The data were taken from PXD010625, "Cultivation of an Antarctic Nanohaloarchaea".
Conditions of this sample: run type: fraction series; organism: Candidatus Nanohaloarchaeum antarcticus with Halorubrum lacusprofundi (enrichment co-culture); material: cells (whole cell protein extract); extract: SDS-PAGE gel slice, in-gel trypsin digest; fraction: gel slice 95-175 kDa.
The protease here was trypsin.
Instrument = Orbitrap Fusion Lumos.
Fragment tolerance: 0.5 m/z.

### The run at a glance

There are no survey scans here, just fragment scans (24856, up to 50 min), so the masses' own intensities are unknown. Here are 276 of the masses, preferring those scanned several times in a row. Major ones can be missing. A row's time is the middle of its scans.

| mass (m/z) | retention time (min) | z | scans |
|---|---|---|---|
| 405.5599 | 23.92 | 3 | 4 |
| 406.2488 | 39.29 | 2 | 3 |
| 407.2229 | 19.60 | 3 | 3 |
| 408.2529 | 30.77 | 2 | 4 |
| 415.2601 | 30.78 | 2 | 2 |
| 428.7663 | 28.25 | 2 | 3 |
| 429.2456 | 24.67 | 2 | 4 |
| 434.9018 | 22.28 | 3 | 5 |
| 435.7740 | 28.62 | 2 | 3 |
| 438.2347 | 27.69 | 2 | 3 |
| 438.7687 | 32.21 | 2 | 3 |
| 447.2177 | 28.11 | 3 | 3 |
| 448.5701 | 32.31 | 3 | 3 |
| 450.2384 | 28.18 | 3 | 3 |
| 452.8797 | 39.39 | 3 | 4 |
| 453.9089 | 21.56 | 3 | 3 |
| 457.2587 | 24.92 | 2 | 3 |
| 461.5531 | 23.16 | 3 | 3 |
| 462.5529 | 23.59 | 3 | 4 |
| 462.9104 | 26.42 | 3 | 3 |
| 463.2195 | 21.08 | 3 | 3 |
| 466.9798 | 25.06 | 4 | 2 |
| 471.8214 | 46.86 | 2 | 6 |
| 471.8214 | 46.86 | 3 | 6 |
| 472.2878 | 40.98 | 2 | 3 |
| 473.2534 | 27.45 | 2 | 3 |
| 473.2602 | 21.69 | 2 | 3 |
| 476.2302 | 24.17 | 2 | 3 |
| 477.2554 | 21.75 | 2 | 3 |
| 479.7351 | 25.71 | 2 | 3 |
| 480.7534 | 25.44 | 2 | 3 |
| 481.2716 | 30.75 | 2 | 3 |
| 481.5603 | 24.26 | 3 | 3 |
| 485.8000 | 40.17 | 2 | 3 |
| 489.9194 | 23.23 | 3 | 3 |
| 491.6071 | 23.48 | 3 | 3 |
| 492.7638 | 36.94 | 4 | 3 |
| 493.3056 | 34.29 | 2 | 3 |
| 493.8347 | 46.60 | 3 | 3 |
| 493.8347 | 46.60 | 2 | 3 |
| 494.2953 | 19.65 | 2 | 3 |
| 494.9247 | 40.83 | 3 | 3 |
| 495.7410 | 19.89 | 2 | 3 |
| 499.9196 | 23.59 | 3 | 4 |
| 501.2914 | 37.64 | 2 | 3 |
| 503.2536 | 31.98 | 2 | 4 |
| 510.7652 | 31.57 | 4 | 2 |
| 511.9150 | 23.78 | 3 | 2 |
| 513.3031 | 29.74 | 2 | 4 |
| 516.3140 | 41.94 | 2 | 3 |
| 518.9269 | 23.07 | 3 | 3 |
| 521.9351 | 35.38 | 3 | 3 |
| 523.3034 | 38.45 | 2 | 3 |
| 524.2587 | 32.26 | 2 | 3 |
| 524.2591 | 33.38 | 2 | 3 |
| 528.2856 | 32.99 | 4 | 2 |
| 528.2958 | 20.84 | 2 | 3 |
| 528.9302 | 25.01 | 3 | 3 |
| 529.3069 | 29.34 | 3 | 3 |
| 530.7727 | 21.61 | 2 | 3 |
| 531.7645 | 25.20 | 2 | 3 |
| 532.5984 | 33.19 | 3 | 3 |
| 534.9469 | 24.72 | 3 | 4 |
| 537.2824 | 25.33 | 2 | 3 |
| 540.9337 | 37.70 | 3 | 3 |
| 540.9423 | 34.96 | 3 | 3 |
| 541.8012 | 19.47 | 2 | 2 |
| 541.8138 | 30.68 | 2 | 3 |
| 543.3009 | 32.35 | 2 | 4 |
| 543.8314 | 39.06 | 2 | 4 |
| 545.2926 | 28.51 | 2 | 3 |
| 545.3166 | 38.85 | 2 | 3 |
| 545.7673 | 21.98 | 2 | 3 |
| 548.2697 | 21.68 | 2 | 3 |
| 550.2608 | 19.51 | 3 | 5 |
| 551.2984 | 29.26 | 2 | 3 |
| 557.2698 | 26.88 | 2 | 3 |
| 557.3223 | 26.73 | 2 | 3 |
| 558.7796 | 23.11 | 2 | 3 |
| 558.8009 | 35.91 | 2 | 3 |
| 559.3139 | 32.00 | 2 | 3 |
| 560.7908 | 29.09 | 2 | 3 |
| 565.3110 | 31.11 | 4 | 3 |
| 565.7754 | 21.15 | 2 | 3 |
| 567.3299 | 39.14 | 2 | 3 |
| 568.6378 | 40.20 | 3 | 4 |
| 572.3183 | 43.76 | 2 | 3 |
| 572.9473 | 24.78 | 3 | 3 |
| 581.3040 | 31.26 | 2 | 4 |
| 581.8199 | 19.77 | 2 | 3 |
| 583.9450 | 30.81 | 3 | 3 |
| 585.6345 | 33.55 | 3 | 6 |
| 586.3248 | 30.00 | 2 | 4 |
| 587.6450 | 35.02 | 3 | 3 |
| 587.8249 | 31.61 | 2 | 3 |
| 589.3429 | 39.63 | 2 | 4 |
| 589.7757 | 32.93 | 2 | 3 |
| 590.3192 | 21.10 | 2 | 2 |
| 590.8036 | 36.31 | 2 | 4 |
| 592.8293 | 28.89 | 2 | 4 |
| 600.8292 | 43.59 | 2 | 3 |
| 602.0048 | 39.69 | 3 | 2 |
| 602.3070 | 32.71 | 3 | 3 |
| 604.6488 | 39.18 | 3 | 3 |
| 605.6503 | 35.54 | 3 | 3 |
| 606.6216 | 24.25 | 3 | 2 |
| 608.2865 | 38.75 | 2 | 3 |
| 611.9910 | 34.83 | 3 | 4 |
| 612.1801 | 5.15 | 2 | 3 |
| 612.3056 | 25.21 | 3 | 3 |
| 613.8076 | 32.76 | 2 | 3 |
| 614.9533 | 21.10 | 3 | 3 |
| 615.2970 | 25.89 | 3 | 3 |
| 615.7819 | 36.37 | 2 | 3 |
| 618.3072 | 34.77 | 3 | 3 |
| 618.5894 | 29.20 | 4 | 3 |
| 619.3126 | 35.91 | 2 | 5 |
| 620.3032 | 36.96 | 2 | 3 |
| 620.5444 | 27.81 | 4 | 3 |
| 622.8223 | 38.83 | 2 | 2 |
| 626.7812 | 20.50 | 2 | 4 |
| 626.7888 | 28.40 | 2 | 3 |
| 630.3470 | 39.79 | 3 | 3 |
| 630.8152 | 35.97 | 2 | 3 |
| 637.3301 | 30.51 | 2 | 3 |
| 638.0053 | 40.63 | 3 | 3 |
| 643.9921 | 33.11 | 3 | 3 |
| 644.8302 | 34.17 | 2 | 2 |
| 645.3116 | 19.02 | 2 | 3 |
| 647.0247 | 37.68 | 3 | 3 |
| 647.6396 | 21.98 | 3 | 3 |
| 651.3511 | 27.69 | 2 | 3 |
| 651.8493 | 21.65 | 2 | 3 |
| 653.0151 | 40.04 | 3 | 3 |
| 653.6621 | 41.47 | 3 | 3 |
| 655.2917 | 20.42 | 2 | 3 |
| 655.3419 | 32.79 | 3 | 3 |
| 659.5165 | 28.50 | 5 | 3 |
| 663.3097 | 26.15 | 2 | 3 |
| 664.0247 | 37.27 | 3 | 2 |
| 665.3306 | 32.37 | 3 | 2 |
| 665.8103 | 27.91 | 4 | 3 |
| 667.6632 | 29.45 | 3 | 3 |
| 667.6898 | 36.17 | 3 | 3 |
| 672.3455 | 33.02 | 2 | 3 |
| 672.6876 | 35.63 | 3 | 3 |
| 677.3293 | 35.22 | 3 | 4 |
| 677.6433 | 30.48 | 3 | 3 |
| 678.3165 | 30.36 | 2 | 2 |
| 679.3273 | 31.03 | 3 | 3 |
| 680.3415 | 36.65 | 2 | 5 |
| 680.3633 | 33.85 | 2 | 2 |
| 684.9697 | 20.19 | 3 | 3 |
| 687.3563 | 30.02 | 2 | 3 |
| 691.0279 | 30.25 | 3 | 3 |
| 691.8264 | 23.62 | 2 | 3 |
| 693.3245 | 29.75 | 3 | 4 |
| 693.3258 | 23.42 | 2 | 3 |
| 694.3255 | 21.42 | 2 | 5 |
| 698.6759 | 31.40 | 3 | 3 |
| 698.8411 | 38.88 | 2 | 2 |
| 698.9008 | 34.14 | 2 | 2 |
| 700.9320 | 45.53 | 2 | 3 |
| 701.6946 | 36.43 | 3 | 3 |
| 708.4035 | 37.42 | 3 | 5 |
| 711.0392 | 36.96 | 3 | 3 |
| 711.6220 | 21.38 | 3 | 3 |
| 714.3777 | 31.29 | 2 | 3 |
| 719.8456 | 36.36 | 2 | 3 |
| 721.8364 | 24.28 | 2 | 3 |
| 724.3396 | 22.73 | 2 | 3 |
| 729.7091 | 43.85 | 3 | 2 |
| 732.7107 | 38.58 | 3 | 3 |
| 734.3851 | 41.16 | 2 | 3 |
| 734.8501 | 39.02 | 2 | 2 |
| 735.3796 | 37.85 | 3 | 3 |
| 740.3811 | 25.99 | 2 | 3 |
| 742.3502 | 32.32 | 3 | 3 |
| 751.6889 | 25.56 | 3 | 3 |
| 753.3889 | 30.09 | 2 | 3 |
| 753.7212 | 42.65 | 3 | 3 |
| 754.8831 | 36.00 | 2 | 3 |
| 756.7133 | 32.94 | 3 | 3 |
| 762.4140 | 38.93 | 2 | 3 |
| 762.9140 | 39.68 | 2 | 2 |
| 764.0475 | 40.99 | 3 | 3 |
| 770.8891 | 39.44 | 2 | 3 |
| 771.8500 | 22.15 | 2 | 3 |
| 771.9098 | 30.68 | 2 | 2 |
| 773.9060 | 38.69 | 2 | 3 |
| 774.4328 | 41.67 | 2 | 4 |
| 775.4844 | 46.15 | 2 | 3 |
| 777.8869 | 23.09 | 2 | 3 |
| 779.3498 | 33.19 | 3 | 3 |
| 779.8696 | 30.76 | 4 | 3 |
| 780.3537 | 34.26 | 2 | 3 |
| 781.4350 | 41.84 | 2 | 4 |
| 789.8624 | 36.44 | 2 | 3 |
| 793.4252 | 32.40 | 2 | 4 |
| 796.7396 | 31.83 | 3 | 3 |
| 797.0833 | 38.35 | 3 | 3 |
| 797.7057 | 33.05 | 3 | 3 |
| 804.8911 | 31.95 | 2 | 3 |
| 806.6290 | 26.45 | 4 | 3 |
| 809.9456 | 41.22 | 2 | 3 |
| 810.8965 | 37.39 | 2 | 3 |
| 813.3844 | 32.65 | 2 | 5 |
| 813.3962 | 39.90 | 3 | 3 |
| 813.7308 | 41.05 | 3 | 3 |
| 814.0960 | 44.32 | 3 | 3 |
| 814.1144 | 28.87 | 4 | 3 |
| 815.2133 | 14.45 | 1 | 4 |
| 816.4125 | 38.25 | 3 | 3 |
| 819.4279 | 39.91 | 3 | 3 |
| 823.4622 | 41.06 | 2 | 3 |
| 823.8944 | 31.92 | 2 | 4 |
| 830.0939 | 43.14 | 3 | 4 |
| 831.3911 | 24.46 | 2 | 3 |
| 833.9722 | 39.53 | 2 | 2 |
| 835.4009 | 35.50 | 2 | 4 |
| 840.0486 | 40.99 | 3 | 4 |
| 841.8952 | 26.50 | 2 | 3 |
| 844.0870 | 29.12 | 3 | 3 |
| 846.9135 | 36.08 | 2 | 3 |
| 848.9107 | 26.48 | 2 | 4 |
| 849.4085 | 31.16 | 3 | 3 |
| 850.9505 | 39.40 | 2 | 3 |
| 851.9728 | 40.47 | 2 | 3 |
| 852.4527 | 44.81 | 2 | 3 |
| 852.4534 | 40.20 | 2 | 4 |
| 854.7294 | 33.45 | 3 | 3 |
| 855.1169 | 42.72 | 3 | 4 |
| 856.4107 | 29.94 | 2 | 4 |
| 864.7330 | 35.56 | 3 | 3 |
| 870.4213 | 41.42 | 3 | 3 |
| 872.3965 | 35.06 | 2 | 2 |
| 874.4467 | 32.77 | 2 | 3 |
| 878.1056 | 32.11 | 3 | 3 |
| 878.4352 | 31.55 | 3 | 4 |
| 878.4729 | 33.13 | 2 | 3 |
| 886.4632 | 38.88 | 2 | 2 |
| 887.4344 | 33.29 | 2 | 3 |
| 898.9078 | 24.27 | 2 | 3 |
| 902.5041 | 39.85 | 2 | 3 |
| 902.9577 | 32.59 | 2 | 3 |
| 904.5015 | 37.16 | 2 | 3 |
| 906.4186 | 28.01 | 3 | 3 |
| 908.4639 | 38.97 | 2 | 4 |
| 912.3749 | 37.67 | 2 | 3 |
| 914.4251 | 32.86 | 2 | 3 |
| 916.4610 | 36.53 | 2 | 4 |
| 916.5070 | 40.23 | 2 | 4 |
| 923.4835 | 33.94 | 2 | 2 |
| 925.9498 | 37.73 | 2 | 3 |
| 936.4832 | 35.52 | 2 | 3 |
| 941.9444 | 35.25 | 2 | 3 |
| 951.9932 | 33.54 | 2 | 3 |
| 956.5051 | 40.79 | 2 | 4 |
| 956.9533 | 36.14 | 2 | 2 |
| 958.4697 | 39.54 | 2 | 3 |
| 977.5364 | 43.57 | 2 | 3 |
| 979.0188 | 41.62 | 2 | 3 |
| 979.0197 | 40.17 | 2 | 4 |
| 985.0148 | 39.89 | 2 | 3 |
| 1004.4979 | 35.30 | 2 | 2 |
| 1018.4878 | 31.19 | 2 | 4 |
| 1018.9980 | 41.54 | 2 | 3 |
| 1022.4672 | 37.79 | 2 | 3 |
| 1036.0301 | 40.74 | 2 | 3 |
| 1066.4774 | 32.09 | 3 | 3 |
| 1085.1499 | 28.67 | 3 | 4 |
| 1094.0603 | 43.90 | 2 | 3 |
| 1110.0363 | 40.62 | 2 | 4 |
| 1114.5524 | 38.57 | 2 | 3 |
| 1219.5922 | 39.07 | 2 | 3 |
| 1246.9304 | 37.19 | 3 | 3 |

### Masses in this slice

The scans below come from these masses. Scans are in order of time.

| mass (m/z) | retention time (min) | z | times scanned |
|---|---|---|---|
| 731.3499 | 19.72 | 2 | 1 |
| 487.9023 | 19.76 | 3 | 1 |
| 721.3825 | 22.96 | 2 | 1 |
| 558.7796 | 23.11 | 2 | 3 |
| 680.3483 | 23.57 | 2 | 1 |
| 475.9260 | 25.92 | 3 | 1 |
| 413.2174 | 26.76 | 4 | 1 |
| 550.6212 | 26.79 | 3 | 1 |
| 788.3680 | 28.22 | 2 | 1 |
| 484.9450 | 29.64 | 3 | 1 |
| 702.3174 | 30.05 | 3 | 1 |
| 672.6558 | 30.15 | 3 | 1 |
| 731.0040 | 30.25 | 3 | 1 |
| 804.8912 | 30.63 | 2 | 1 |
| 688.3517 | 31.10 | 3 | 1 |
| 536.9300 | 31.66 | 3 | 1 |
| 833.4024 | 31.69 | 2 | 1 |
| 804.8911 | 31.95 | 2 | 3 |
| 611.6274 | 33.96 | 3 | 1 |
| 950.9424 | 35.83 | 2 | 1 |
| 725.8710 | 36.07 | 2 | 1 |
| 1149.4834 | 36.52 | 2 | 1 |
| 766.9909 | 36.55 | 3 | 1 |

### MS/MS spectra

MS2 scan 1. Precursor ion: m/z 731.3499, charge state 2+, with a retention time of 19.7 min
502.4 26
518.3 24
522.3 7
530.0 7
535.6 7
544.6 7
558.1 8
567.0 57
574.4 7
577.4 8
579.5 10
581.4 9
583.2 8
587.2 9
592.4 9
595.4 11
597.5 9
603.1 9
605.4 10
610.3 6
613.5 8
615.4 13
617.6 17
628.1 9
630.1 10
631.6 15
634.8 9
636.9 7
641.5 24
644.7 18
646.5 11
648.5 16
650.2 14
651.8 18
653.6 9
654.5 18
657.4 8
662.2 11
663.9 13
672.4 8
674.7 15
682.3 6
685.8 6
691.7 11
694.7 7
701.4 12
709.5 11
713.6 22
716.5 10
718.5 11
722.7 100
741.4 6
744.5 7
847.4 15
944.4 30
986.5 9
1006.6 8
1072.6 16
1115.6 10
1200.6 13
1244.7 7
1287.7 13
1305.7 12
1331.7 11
First choice: LSEEREAEQQSR
Posterior probability: 0.99
Peaks accounted for:
y4: 518.3
y6: 718.5
y7: 847.4
y8++: 502.4
y9++: 567.0
b5: 615.4
b6: 744.5
b8: 944.4
b9: 1072.6
b10: 1200.6
b11: 1287.7
y6-NH3: 701.4
y8-NH3: 986.5
y10-NH3: 1244.7
prec-H2O++: 722.7

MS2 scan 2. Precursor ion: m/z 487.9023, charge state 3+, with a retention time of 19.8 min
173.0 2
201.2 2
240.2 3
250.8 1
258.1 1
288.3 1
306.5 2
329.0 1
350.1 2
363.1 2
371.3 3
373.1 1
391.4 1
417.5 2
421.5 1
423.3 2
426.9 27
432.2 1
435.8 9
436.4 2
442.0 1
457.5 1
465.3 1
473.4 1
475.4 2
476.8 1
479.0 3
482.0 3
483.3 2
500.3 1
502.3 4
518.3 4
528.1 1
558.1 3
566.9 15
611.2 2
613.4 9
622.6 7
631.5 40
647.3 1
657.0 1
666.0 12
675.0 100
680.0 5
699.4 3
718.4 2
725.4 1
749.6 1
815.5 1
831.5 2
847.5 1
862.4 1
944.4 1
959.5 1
Same neutral mass as scan 1, at another charge and at about the same time. Recurring here: scan 1's y4, y8++ and y9++.
First choice: LSEEREAEQQSR
Posterior probability: 0.99
Peaks accounted for:
y4: 518.3
y8++: 502.3
y9++: 566.9
y10++: 631.5
y11++: 675.0
y11-H2O++: 666.0
a2: 173.0
prec-H2O+++: 482.0

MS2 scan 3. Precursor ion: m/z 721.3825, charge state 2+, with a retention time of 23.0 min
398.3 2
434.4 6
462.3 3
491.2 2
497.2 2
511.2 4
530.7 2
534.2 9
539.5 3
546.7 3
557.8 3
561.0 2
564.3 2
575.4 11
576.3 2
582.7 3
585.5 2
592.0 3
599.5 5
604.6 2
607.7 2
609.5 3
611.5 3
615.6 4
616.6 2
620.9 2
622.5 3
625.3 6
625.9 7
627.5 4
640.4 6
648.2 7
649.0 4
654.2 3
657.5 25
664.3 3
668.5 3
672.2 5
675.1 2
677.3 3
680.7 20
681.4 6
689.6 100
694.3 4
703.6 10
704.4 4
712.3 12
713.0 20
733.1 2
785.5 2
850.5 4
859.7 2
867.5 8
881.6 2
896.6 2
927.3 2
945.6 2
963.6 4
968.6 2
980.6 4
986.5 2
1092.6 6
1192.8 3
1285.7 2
First choice: RPQDRVDLPAM[Oxidation]K
Posterior probability: 0.99
Peaks accounted for:
y4: 462.3
y5: 575.4
y8: 945.6
y11: 1285.7
b4: 497.2
b7: 867.5
b8: 980.6
b7-NH3: 850.5
b8-NH3: 963.6
prec-H2O++: 712.3
y5 iso1: 576.3

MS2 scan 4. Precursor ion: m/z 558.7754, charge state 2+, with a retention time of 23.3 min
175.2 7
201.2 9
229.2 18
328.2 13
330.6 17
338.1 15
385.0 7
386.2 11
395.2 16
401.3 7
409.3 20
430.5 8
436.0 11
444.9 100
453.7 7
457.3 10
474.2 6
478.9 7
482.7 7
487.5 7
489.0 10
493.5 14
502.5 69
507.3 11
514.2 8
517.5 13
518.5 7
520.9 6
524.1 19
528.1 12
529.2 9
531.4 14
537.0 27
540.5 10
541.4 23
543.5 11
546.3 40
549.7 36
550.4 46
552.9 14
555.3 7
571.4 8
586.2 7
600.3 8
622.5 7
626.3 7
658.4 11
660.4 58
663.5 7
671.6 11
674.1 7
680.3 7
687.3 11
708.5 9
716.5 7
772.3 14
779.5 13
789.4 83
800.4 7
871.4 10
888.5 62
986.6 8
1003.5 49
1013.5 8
First choice: IDVENYAHR
Posterior probability: 0.90
Peaks accounted for:
y1: 175.2
y4: 546.3
y5: 660.4
y6: 789.4
y6++: 395.2
y7: 888.5
y7++: 444.9
y8: 1003.5
y8++: 502.5
b2: 229.2
b3: 328.2
b4: 457.3
b5: 571.4
y7-NH3: 871.4
y8-NH3: 986.6
b6-H2O: 716.5
a2: 201.2
prec-H2O++: 549.7

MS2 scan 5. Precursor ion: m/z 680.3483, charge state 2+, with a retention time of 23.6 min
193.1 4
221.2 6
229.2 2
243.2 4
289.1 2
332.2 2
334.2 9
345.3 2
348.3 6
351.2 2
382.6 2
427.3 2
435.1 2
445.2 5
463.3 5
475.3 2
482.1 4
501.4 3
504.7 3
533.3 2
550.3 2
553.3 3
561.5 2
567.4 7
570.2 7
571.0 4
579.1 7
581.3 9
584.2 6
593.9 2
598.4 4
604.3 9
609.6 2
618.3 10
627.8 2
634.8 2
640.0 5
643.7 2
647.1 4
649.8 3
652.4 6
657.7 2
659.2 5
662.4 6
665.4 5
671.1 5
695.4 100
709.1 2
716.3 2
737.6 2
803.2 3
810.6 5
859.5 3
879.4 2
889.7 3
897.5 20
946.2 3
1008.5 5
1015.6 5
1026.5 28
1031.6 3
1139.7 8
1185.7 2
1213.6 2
First choice: GYIESDPPRPTK
Posterior probability: 0.99
Peaks accounted for:
y3: 345.3
y4: 501.4
y5: 598.4
y6: 695.4
y6++: 348.3
y7: 810.6
y8: 897.5
y9: 1026.5
y10: 1139.7
b2: 221.2
b3: 334.2
b4: 463.3
b5: 550.3
b6: 665.4
b8: 859.5
b9: 1015.6
b11: 1213.6
y5-NH3: 581.3
y9-H2O: 1008.5
b4-H2O: 445.2
a2: 193.1

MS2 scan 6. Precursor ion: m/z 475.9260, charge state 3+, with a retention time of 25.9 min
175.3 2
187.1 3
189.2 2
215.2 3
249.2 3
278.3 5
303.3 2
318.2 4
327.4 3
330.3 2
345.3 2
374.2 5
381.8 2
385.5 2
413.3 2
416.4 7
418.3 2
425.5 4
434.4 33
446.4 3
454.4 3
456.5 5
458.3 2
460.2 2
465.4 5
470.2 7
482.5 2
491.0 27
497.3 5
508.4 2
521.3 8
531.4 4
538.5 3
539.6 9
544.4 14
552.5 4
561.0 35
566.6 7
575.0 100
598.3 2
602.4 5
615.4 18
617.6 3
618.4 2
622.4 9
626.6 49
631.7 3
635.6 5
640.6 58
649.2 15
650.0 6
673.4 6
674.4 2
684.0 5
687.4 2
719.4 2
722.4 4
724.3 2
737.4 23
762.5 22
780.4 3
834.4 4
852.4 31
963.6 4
First choice: RPQDRVDLPAMK
Posterior probability: 0.99
Peaks accounted for:
y2: 278.3
y4: 446.4
y8++: 465.4
b4: 497.3
b7++: 434.4
b8++: 491.0
b9++: 539.6
b10++: 575.0
b11++: 640.6
y11-H2O++: 626.6

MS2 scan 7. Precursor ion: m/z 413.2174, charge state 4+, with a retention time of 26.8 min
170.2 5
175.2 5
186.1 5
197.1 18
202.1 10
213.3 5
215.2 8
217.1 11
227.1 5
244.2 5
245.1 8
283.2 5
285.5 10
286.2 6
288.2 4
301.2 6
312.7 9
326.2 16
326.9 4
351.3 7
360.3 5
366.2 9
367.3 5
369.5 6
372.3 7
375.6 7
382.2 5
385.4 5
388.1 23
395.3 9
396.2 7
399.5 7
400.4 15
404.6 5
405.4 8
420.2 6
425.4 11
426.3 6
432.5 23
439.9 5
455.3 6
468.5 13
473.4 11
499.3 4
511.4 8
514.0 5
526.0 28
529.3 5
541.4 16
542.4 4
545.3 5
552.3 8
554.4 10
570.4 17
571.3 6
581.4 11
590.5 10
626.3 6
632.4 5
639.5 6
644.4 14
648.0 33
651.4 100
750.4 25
First choice: ELIDEDGKVPEHLR
Posterior probability: 0.99
Peaks accounted for:
y1: 175.2
y2: 288.2
y3: 425.4
y4: 554.4
y5: 651.4
y5++: 326.2
y6: 750.4
y7++: 439.9
y8++: 468.5
y8+++: 312.7
y9++: 526.0
y10++: 590.5
y11++: 648.0
y11+++: 432.5
a2: 215.2

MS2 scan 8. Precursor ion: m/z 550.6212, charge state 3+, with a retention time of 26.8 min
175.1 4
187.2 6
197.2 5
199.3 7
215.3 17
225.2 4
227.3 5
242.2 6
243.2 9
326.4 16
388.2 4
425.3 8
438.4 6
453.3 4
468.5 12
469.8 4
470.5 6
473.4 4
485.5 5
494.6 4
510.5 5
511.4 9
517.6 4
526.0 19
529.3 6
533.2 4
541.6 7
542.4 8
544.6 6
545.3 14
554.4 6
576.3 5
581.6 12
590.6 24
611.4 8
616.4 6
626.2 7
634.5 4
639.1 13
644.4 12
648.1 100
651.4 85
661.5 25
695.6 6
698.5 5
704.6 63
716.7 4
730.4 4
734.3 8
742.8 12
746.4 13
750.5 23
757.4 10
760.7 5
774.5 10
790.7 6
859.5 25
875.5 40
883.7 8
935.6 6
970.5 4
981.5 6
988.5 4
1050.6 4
Same neutral mass as scan 7, at another charge and at about the same time. The peaks in common include that scan's y4, y5, y5++, y6, y8++, y9++, y10++ and y11++.
First choice: ELIDEDGKVPEHLR
Posterior probability: 0.99
Peaks accounted for:
y1: 175.1
y3: 425.3
y4: 554.4
y5: 651.4
y5++: 326.4
y6: 750.5
y8: 935.6
y8++: 468.5
y9: 1050.6
y9++: 526.0
y10++: 590.6
y11++: 648.1
y12++: 704.6
b2: 243.2
y10-H2O++: 581.6
y11-H2O++: 639.1
b2-H2O: 225.2
b4-H2O: 453.3
b9-H2O: 981.5
a2: 215.3

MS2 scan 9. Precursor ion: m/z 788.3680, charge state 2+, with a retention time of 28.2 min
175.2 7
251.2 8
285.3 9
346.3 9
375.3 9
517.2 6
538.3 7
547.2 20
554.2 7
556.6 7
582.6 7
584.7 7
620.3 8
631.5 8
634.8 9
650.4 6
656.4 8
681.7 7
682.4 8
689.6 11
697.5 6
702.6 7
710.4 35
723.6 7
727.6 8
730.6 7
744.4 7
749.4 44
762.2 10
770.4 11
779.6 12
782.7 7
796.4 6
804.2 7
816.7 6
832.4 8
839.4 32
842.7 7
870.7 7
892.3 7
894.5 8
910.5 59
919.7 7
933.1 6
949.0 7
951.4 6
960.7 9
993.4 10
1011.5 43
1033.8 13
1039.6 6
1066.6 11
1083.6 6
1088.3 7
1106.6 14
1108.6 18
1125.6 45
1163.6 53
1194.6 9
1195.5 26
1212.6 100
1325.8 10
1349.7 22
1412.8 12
First choice: YSISNTAEYGDVTR
Posterior probability: 0.99
Peaks accounted for:
y1: 175.2
y3: 375.3
y6: 710.4
y7: 839.4
y8: 910.5
y9: 1011.5
y10: 1125.6
y11: 1212.6
y12: 1325.8
y13: 1412.8
b2: 251.2
y10-NH3: 1108.6
y11-H2O: 1194.6
y11-NH3: 1195.5
b3-H2O: 346.3
y5 or b5-H2O: 547.2
prec-H2O++: 779.6

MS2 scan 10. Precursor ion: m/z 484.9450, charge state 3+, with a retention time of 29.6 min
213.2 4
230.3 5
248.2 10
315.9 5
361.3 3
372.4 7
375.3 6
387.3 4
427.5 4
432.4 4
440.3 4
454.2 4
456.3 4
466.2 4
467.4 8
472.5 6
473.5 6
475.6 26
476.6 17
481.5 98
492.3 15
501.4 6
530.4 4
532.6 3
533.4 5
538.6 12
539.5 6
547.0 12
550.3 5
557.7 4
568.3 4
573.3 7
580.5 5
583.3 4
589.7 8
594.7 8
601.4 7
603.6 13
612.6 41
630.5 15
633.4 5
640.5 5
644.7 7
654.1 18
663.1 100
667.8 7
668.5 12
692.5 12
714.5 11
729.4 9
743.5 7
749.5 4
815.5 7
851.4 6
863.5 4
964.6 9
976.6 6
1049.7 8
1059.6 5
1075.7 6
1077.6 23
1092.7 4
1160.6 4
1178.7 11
First choice: KTFDLRPYALTK
Posterior probability: 0.99
Peaks accounted for:
y2: 248.2
y3: 361.3
y4: 432.4
y6: 692.5
y8++: 481.5
y10++: 612.6
y11++: 663.1
b4: 492.3
b9: 1092.7
b9++: 547.0
b2-NH3: 213.2
b6-H2O: 743.5
b10++ or y10-H2O++: 603.6
b11++ or y11-H2O++: 654.1

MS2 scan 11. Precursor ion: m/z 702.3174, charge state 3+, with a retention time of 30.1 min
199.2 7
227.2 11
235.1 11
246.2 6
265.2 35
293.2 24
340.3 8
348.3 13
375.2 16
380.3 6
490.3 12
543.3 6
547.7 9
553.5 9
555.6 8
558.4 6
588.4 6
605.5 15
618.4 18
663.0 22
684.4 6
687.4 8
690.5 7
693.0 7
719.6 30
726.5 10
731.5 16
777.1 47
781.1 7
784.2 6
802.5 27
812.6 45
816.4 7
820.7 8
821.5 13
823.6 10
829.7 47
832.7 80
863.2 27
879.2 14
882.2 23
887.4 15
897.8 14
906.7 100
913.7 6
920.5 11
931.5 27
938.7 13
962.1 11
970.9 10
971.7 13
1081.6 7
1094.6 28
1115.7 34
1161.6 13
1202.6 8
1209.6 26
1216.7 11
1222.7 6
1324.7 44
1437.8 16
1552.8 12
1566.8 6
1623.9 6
First choice: YESTADLDDYEALKDEAR selected as M+1
Posterior probability: 0.99
Peaks accounted for:
y2: 246.2
y3: 375.2
y4: 490.3
y5: 618.4
y6: 731.5
y7: 802.5
y8: 931.5
y9: 1094.6
y9++: 547.7
y10: 1209.6
y10++: 605.5
y11: 1324.7
y11++: 663.0
y12: 1437.8
y12++: 719.6
y13: 1552.8
y13++: 777.1
y14: 1623.9
y14++: 812.6
y15++: 863.2
y16++: 906.7
y17++: 970.9
b2: 293.2
b3: 380.3
b12++: 687.4
y17-H2O++: 962.1
a2: 265.2

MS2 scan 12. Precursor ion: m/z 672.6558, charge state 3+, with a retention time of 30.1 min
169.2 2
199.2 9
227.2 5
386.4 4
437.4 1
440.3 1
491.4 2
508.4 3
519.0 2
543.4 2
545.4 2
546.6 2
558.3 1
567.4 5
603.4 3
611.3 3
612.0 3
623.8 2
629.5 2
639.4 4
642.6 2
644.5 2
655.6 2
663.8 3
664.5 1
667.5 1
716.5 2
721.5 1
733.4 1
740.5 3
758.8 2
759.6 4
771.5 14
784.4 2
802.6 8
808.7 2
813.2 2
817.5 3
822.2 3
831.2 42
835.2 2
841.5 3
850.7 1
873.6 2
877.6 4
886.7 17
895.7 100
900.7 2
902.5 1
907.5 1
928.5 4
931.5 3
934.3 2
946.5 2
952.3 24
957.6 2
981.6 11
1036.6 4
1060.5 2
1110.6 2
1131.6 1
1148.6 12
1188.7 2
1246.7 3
First choice: LLEGSGDREMSTTMAYVR
Posterior probability: 0.99
Peaks accounted for:
y4: 508.4
y5: 639.4
y6: 740.5
y7: 841.5
y8: 928.5
y13++: 758.8
y14++: 802.6
y15++: 831.2
y16++: 895.7
y17++: 952.3
b2: 227.2
b9: 957.6
y16-H2O++: 886.7
a2: 199.2

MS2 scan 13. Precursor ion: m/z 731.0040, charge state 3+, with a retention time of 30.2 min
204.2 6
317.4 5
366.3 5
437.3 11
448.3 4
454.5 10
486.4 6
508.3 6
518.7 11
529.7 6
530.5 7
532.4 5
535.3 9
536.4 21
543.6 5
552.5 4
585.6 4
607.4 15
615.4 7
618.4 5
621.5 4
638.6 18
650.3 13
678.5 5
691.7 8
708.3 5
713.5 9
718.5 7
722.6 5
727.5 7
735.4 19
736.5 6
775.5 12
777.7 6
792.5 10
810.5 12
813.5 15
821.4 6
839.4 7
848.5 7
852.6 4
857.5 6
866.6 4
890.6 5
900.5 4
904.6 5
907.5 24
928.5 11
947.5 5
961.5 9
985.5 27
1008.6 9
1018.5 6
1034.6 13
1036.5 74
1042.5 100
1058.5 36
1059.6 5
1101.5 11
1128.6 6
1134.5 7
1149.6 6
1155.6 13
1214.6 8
First choice: LDHAVAQGDEIGGDYDSMIGK
Posterior probability: 0.99
Peaks accounted for:
y2: 204.2
y3: 317.4
y4: 448.3
y5: 535.3
y6: 650.3
y7: 813.5
y8: 928.5
y9: 985.5
y10: 1042.5
y11: 1155.6
b3: 366.3
b4: 437.3
b5: 536.4
b6: 607.4
b7: 735.4
b8: 792.5
b9: 907.5
b9++: 454.5
b10: 1036.5
b10++: 518.7
b11: 1149.6
b7-NH3: 718.5
b8-NH3: 775.5
b9-NH3: 890.6
b10-H2O: 1018.5
a5: 508.3
b7 iso1: 736.5

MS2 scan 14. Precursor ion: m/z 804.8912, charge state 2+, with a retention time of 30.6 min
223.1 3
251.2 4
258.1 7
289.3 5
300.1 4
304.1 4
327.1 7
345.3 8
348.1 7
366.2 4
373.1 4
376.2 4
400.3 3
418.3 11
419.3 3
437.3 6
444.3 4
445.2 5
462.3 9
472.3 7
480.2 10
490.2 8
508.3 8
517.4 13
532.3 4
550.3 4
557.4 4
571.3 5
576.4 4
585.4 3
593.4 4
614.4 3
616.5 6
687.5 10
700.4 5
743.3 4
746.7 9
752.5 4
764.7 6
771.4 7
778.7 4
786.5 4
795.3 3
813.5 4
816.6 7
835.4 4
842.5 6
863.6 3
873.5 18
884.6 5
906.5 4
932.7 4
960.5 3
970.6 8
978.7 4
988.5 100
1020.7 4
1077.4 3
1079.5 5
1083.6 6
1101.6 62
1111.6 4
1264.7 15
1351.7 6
First choice: AADSYLDGEAVVEAAK
Posterior probability: 0.99
Peaks accounted for:
y3: 289.3
y4: 418.3
y5: 517.4
y6: 616.5
y7: 687.5
y8: 816.6
y9: 873.5
y9++: 437.3
y10: 988.5
y11: 1101.6
y12: 1264.7
y13: 1351.7
b3: 258.1
b4: 345.3
b5: 508.3
y10-H2O: 970.6
y11-H2O: 1083.6
b4-H2O: 327.1
b5-H2O: 490.2
a5: 480.2
a6: 593.4
y4 iso1: 419.3

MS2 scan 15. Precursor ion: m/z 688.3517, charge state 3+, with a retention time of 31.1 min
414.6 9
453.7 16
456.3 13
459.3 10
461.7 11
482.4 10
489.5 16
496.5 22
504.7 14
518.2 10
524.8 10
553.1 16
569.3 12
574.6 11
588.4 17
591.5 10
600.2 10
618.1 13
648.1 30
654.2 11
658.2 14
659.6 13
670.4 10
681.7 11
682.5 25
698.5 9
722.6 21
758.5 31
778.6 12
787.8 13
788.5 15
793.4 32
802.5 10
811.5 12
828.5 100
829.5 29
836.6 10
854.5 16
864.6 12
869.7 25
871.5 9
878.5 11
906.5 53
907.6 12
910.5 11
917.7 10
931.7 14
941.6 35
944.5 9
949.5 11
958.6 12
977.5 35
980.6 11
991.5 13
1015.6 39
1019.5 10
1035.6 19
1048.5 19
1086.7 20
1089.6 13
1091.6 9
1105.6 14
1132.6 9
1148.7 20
First choice: YRDEATGLAAGEAAVEIAQK
Posterior probability: 0.90
Peaks accounted for:
y4: 459.3
y5: 588.4
y7: 758.5
y8: 829.5
y9: 958.6
y10: 1015.6
y11: 1086.7
b7: 793.4
b8: 906.5
b8++: 453.7
b9: 977.5
b10: 1048.5
b10++: 524.8
b11: 1105.6
b12++: 618.1
y6-NH3: 670.4
y8-H2O: 811.5
a8: 878.5
a9: 949.5
y9-NH3 or y19-H2O++: 941.6
b8 iso1: 907.6

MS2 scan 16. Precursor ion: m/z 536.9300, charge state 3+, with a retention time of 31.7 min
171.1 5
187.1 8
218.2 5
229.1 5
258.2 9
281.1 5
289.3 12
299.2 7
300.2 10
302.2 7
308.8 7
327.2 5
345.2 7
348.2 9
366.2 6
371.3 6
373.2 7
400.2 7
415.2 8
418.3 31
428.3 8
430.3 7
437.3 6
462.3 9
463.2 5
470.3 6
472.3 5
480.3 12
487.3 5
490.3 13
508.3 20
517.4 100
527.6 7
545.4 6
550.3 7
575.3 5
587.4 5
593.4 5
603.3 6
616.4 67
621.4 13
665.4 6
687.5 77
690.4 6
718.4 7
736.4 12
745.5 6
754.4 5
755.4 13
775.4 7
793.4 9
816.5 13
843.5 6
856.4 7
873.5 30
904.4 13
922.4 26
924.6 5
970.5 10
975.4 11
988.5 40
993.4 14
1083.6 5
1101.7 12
The same neutral mass as scan 14, at another charge. Shared peaks include that scan's y5, y6, y7, y8, y9, y9++, y10 and y11.
First choice: AADSYLDGEAVVEAAK
Posterior probability: 0.99
Peaks accounted for:
y2: 218.2
y3: 289.3
y4: 418.3
y5: 517.4
y6: 616.4
y6++: 308.8
y7: 687.5
y8: 816.5
y9: 873.5
y9++: 437.3
y10: 988.5
y11: 1101.7
b3: 258.2
b4: 345.2
b5: 508.3
b6: 621.4
b7: 736.4
b8: 793.4
b9: 922.4
b10: 993.4
y9-H2O++: 428.3
y10-H2O: 970.5
y11-H2O: 1083.6
b4-H2O: 327.2
b5-H2O: 490.3
b6-H2O: 603.3
b7-H2O: 718.4
b8-H2O: 775.4
b9-H2O: 904.4
b10-H2O: 975.4
b12-H2O++: 587.4
a5: 480.3
a6: 593.4

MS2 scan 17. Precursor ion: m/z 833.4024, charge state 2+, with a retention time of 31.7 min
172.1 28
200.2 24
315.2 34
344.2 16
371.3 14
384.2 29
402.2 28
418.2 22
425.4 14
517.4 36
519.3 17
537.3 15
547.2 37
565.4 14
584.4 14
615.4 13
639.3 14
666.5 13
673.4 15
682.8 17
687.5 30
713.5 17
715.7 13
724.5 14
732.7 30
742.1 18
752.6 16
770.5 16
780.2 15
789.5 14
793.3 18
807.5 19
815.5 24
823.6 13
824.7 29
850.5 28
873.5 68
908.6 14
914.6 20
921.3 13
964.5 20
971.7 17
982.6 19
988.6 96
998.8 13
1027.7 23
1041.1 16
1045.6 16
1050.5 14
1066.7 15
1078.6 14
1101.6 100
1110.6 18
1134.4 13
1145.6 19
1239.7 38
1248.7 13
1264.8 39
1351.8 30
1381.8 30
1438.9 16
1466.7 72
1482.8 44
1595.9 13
Compared with scan 16, this peptide measures about 57.02 Da heavier. Recurring here: scan 16's y4, y5, y7, y9, y10 and y11. Shifted by that mass: scan 16's b3 to 315.2, b4 to 402.2, b5 to 565.4, b7 to 793.3, b8 to 850.5.
First choice: [Carbamidomethyl]-AADSYLDGEAVVEAAK
Posterior probability: 0.50
Also possible: AAD[Carbamidomethyl]SYLDGEAVVEAAK (0.15)
Too few site-determining ions to place the modification firmly.
Fragments explained for the leading candidate:
y4: 418.2
y5: 517.4
y7: 687.5
y9: 873.5
y10: 988.6
y11: 1101.6
y12: 1264.8
y13: 1351.8
y14: 1466.7
b2: 200.2
b3: 315.2
b4: 402.2
b5: 565.4
b7: 793.3
b8: 850.5
b10: 1050.5
b12: 1248.7
b4-H2O: 384.2
b5-H2O: 547.2
a2: 172.1
a5: 537.3
prec-H2O++: 824.7

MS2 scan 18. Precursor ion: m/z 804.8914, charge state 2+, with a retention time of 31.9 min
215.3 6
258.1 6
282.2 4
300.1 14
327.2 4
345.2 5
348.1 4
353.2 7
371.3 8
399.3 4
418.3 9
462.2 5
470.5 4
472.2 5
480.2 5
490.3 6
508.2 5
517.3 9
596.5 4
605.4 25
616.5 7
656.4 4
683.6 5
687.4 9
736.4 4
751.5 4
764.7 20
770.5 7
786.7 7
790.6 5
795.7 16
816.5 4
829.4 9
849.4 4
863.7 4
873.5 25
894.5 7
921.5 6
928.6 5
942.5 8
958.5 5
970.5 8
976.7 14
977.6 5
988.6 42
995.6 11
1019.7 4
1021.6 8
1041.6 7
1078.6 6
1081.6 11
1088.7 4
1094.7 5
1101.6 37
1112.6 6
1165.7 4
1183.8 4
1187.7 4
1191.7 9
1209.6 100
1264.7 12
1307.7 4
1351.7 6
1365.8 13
The same neutral mass as scan 16, at another charge and at about the same time. Shared peaks include scan 16's y4, y5, y6, y7, y8, y9, y10 and y11.
First choice: AADSYLDGEAVVEAAK
Posterior probability: 0.99
Peaks accounted for:
y4: 418.3
y5: 517.3
y6: 616.5
y7: 687.4
y8: 816.5
y9: 873.5
y10: 988.6
y11: 1101.6
y12: 1264.7
y13: 1351.7
b3: 258.1
b4: 345.2
b5: 508.2
b7: 736.4
b12: 1191.7
y10-H2O: 970.5
b4-H2O: 327.2
b5-H2O: 490.3
a5: 480.2
a9: 894.5
prec-H2O++: 795.7

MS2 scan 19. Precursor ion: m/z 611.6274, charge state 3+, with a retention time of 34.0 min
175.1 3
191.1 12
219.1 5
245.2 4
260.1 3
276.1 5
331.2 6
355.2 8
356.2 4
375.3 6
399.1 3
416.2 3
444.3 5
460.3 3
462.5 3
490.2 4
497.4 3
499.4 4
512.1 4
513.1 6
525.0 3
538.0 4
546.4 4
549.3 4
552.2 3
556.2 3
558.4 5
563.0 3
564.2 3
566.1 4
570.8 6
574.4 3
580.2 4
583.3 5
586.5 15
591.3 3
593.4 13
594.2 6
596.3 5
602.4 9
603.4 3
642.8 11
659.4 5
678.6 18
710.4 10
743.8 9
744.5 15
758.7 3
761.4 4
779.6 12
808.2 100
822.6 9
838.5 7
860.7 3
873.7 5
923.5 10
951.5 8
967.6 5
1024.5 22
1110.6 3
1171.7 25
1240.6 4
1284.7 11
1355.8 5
First choice: SMGAMALFGEKYGDTVR
Posterior probability: 0.99
Peaks accounted for:
y1: 175.1
y3: 375.3
y4: 490.2
y6: 710.4
y7: 838.5
y8: 967.6
y9: 1024.5
y10: 1171.7
y10++: 586.5
y11: 1284.7
y11++: 642.8
y12: 1355.8
y12++: 678.6
y13++: 743.8
y14++: 779.6
y15++: 808.2
y16++: 873.7
b2: 219.1
b3: 276.1
b6: 549.3
b5-H2O: 460.3
a2: 191.1

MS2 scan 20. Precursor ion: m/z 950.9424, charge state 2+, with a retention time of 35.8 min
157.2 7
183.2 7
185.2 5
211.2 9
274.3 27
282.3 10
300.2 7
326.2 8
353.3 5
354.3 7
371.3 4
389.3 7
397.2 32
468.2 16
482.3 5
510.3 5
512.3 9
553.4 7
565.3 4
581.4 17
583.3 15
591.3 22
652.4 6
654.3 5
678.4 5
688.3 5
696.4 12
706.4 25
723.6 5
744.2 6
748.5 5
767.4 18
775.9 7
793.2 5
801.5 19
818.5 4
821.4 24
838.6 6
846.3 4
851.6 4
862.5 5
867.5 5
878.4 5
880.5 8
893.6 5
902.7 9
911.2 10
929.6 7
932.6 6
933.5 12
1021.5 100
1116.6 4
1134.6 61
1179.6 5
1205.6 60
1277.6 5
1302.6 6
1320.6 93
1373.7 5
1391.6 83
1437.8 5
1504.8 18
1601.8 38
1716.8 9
First choice: AIDPLADALAEDDSDDVR
Posterior probability: 0.99
Peaks accounted for:
y2: 274.3
y3: 389.3
y5: 591.3
y6: 706.4
y7: 821.4
y9: 1021.5
y10: 1134.6
y11: 1205.6
y12: 1320.6
y13: 1391.6
y14: 1504.8
y15: 1601.8
y15++: 801.5
y16: 1716.8
b2: 185.2
b3: 300.2
b4: 397.2
b5: 510.3
b6: 581.4
b7: 696.4
b8: 767.4
b9: 880.5
y3-H2O: 371.3
y6-H2O: 688.3
y10-H2O: 1116.6
y12-H2O: 1302.6
y13-H2O: 1373.7
b3-H2O: 282.3
b7-H2O: 678.4
b9-H2O: 862.5
b10-H2O: 933.5
a5: 482.3
a6: 553.4

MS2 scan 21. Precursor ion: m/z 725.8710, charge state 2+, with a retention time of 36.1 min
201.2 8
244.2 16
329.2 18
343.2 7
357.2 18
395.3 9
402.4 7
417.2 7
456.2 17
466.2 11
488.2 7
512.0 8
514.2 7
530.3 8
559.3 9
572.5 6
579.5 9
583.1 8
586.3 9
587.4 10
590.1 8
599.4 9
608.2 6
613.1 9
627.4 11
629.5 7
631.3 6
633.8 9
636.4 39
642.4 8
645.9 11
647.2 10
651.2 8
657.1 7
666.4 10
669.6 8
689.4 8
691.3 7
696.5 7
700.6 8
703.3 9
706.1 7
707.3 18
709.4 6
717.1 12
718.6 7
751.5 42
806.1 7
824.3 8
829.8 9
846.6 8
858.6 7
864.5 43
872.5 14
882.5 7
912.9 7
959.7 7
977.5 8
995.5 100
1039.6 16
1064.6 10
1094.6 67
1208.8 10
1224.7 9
First choice: GADIVMIDGIAGYR
Posterior probability: 0.99
Peaks accounted for:
y3: 395.3
y4: 466.2
y5: 579.5
y6: 636.4
y7: 751.5
y8: 864.5
y9: 995.5
y10: 1094.6
b3: 244.2
b4: 357.2
b5: 456.2
b6: 587.4
b9: 872.5
y8-H2O: 846.6
y9-H2O: 977.5
a4: 329.2
a6: 559.3
prec-H2O++: 717.1

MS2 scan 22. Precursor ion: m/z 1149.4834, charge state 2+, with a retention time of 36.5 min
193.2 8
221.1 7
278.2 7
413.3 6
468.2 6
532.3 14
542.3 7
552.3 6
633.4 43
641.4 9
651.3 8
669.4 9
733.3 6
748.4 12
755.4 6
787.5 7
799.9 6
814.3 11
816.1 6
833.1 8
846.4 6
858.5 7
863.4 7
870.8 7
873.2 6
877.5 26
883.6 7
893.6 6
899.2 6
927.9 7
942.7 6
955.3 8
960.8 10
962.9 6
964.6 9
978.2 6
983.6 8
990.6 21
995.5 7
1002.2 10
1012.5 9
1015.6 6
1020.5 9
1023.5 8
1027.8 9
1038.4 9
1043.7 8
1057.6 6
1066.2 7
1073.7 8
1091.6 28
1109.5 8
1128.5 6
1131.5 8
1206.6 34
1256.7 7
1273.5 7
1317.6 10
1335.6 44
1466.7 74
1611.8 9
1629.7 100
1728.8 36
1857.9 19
First choice: GYGYEVYMEDTIEDTPEMR
Posterior probability: 0.99
Peaks accounted for:
y4: 532.3
y5: 633.4
y6: 748.4
y7: 877.5
y8: 990.6
y9: 1091.6
y10: 1206.6
y11: 1335.6
y12: 1466.7
y13: 1629.7
y14: 1728.8
y15: 1857.9
b2: 221.1
b3: 278.2
b6: 669.4
y9-H2O: 1073.7
y11-H2O: 1317.6
y13-H2O: 1611.8
y16-H2O++: 1002.2
b5-H2O: 552.3
b6-H2O: 651.3
b7-H2O: 814.3
a2: 193.2
a4: 413.3
a5: 542.3
a6: 641.4

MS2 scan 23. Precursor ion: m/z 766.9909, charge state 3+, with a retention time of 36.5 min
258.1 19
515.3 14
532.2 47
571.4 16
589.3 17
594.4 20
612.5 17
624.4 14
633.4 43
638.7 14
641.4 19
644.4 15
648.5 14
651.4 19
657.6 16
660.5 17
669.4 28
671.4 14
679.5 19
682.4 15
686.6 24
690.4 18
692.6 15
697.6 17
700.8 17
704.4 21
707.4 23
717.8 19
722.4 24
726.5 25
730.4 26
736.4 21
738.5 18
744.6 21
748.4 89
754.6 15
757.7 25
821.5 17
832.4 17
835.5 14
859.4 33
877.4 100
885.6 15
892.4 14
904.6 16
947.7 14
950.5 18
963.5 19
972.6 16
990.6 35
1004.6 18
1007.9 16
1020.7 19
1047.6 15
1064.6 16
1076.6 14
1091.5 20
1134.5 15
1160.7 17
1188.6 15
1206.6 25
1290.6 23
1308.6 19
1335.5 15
First choice: GYGYEVYMEDTIEDTPEMR selected as M+1
Posterior probability: 0.99
Peaks accounted for:
y4: 532.2
y5: 633.4
y6: 748.4
y7: 877.4
y8: 990.6
y9: 1091.5
y10: 1206.6
y11: 1335.5
b6: 669.4
b7: 832.4
b8: 963.5
b11: 1308.6
y7-H2O: 859.4
b6-H2O: 651.4
b11-H2O: 1290.6

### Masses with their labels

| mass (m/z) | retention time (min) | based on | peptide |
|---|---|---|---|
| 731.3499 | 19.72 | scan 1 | LSEEREAEQQSR |
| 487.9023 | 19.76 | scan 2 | LSEEREAEQQSR |
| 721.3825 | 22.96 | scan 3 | RPQDRVDLPAM[Oxidation]K |
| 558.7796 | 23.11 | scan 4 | IDVENYAHR |
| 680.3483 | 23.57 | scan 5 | GYIESDPPRPTK |
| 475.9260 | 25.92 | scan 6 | RPQDRVDLPAMK |
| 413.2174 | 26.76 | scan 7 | ELIDEDGKVPEHLR |
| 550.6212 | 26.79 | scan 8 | ELIDEDGKVPEHLR |
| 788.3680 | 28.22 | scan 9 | YSISNTAEYGDVTR |
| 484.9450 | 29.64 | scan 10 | KTFDLRPYALTK |
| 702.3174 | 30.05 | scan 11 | YESTADLDDYEALKDEAR selected as M+1 |
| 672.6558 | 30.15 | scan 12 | LLEGSGDREMSTTMAYVR |
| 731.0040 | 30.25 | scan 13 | LDHAVAQGDEIGGDYDSMIGK |
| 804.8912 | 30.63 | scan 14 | AADSYLDGEAVVEAAK |
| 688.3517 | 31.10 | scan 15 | YRDEATGLAAGEAAVEIAQK |
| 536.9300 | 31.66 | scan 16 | AADSYLDGEAVVEAAK |
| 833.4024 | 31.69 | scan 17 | [Carbamidomethyl]-AADSYLDGEAVVEAAK (uncertain) |
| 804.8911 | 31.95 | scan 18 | AADSYLDGEAVVEAAK |
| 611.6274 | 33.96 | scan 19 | SMGAMALFGEKYGDTVR |
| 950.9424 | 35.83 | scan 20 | AIDPLADALAEDDSDDVR |
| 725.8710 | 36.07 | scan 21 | GADIVMIDGIAGYR |
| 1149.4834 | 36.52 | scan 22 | GYGYEVYMEDTIEDTPEMR |
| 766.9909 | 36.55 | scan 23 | GYGYEVYMEDTIEDTPEMR selected as M+1 |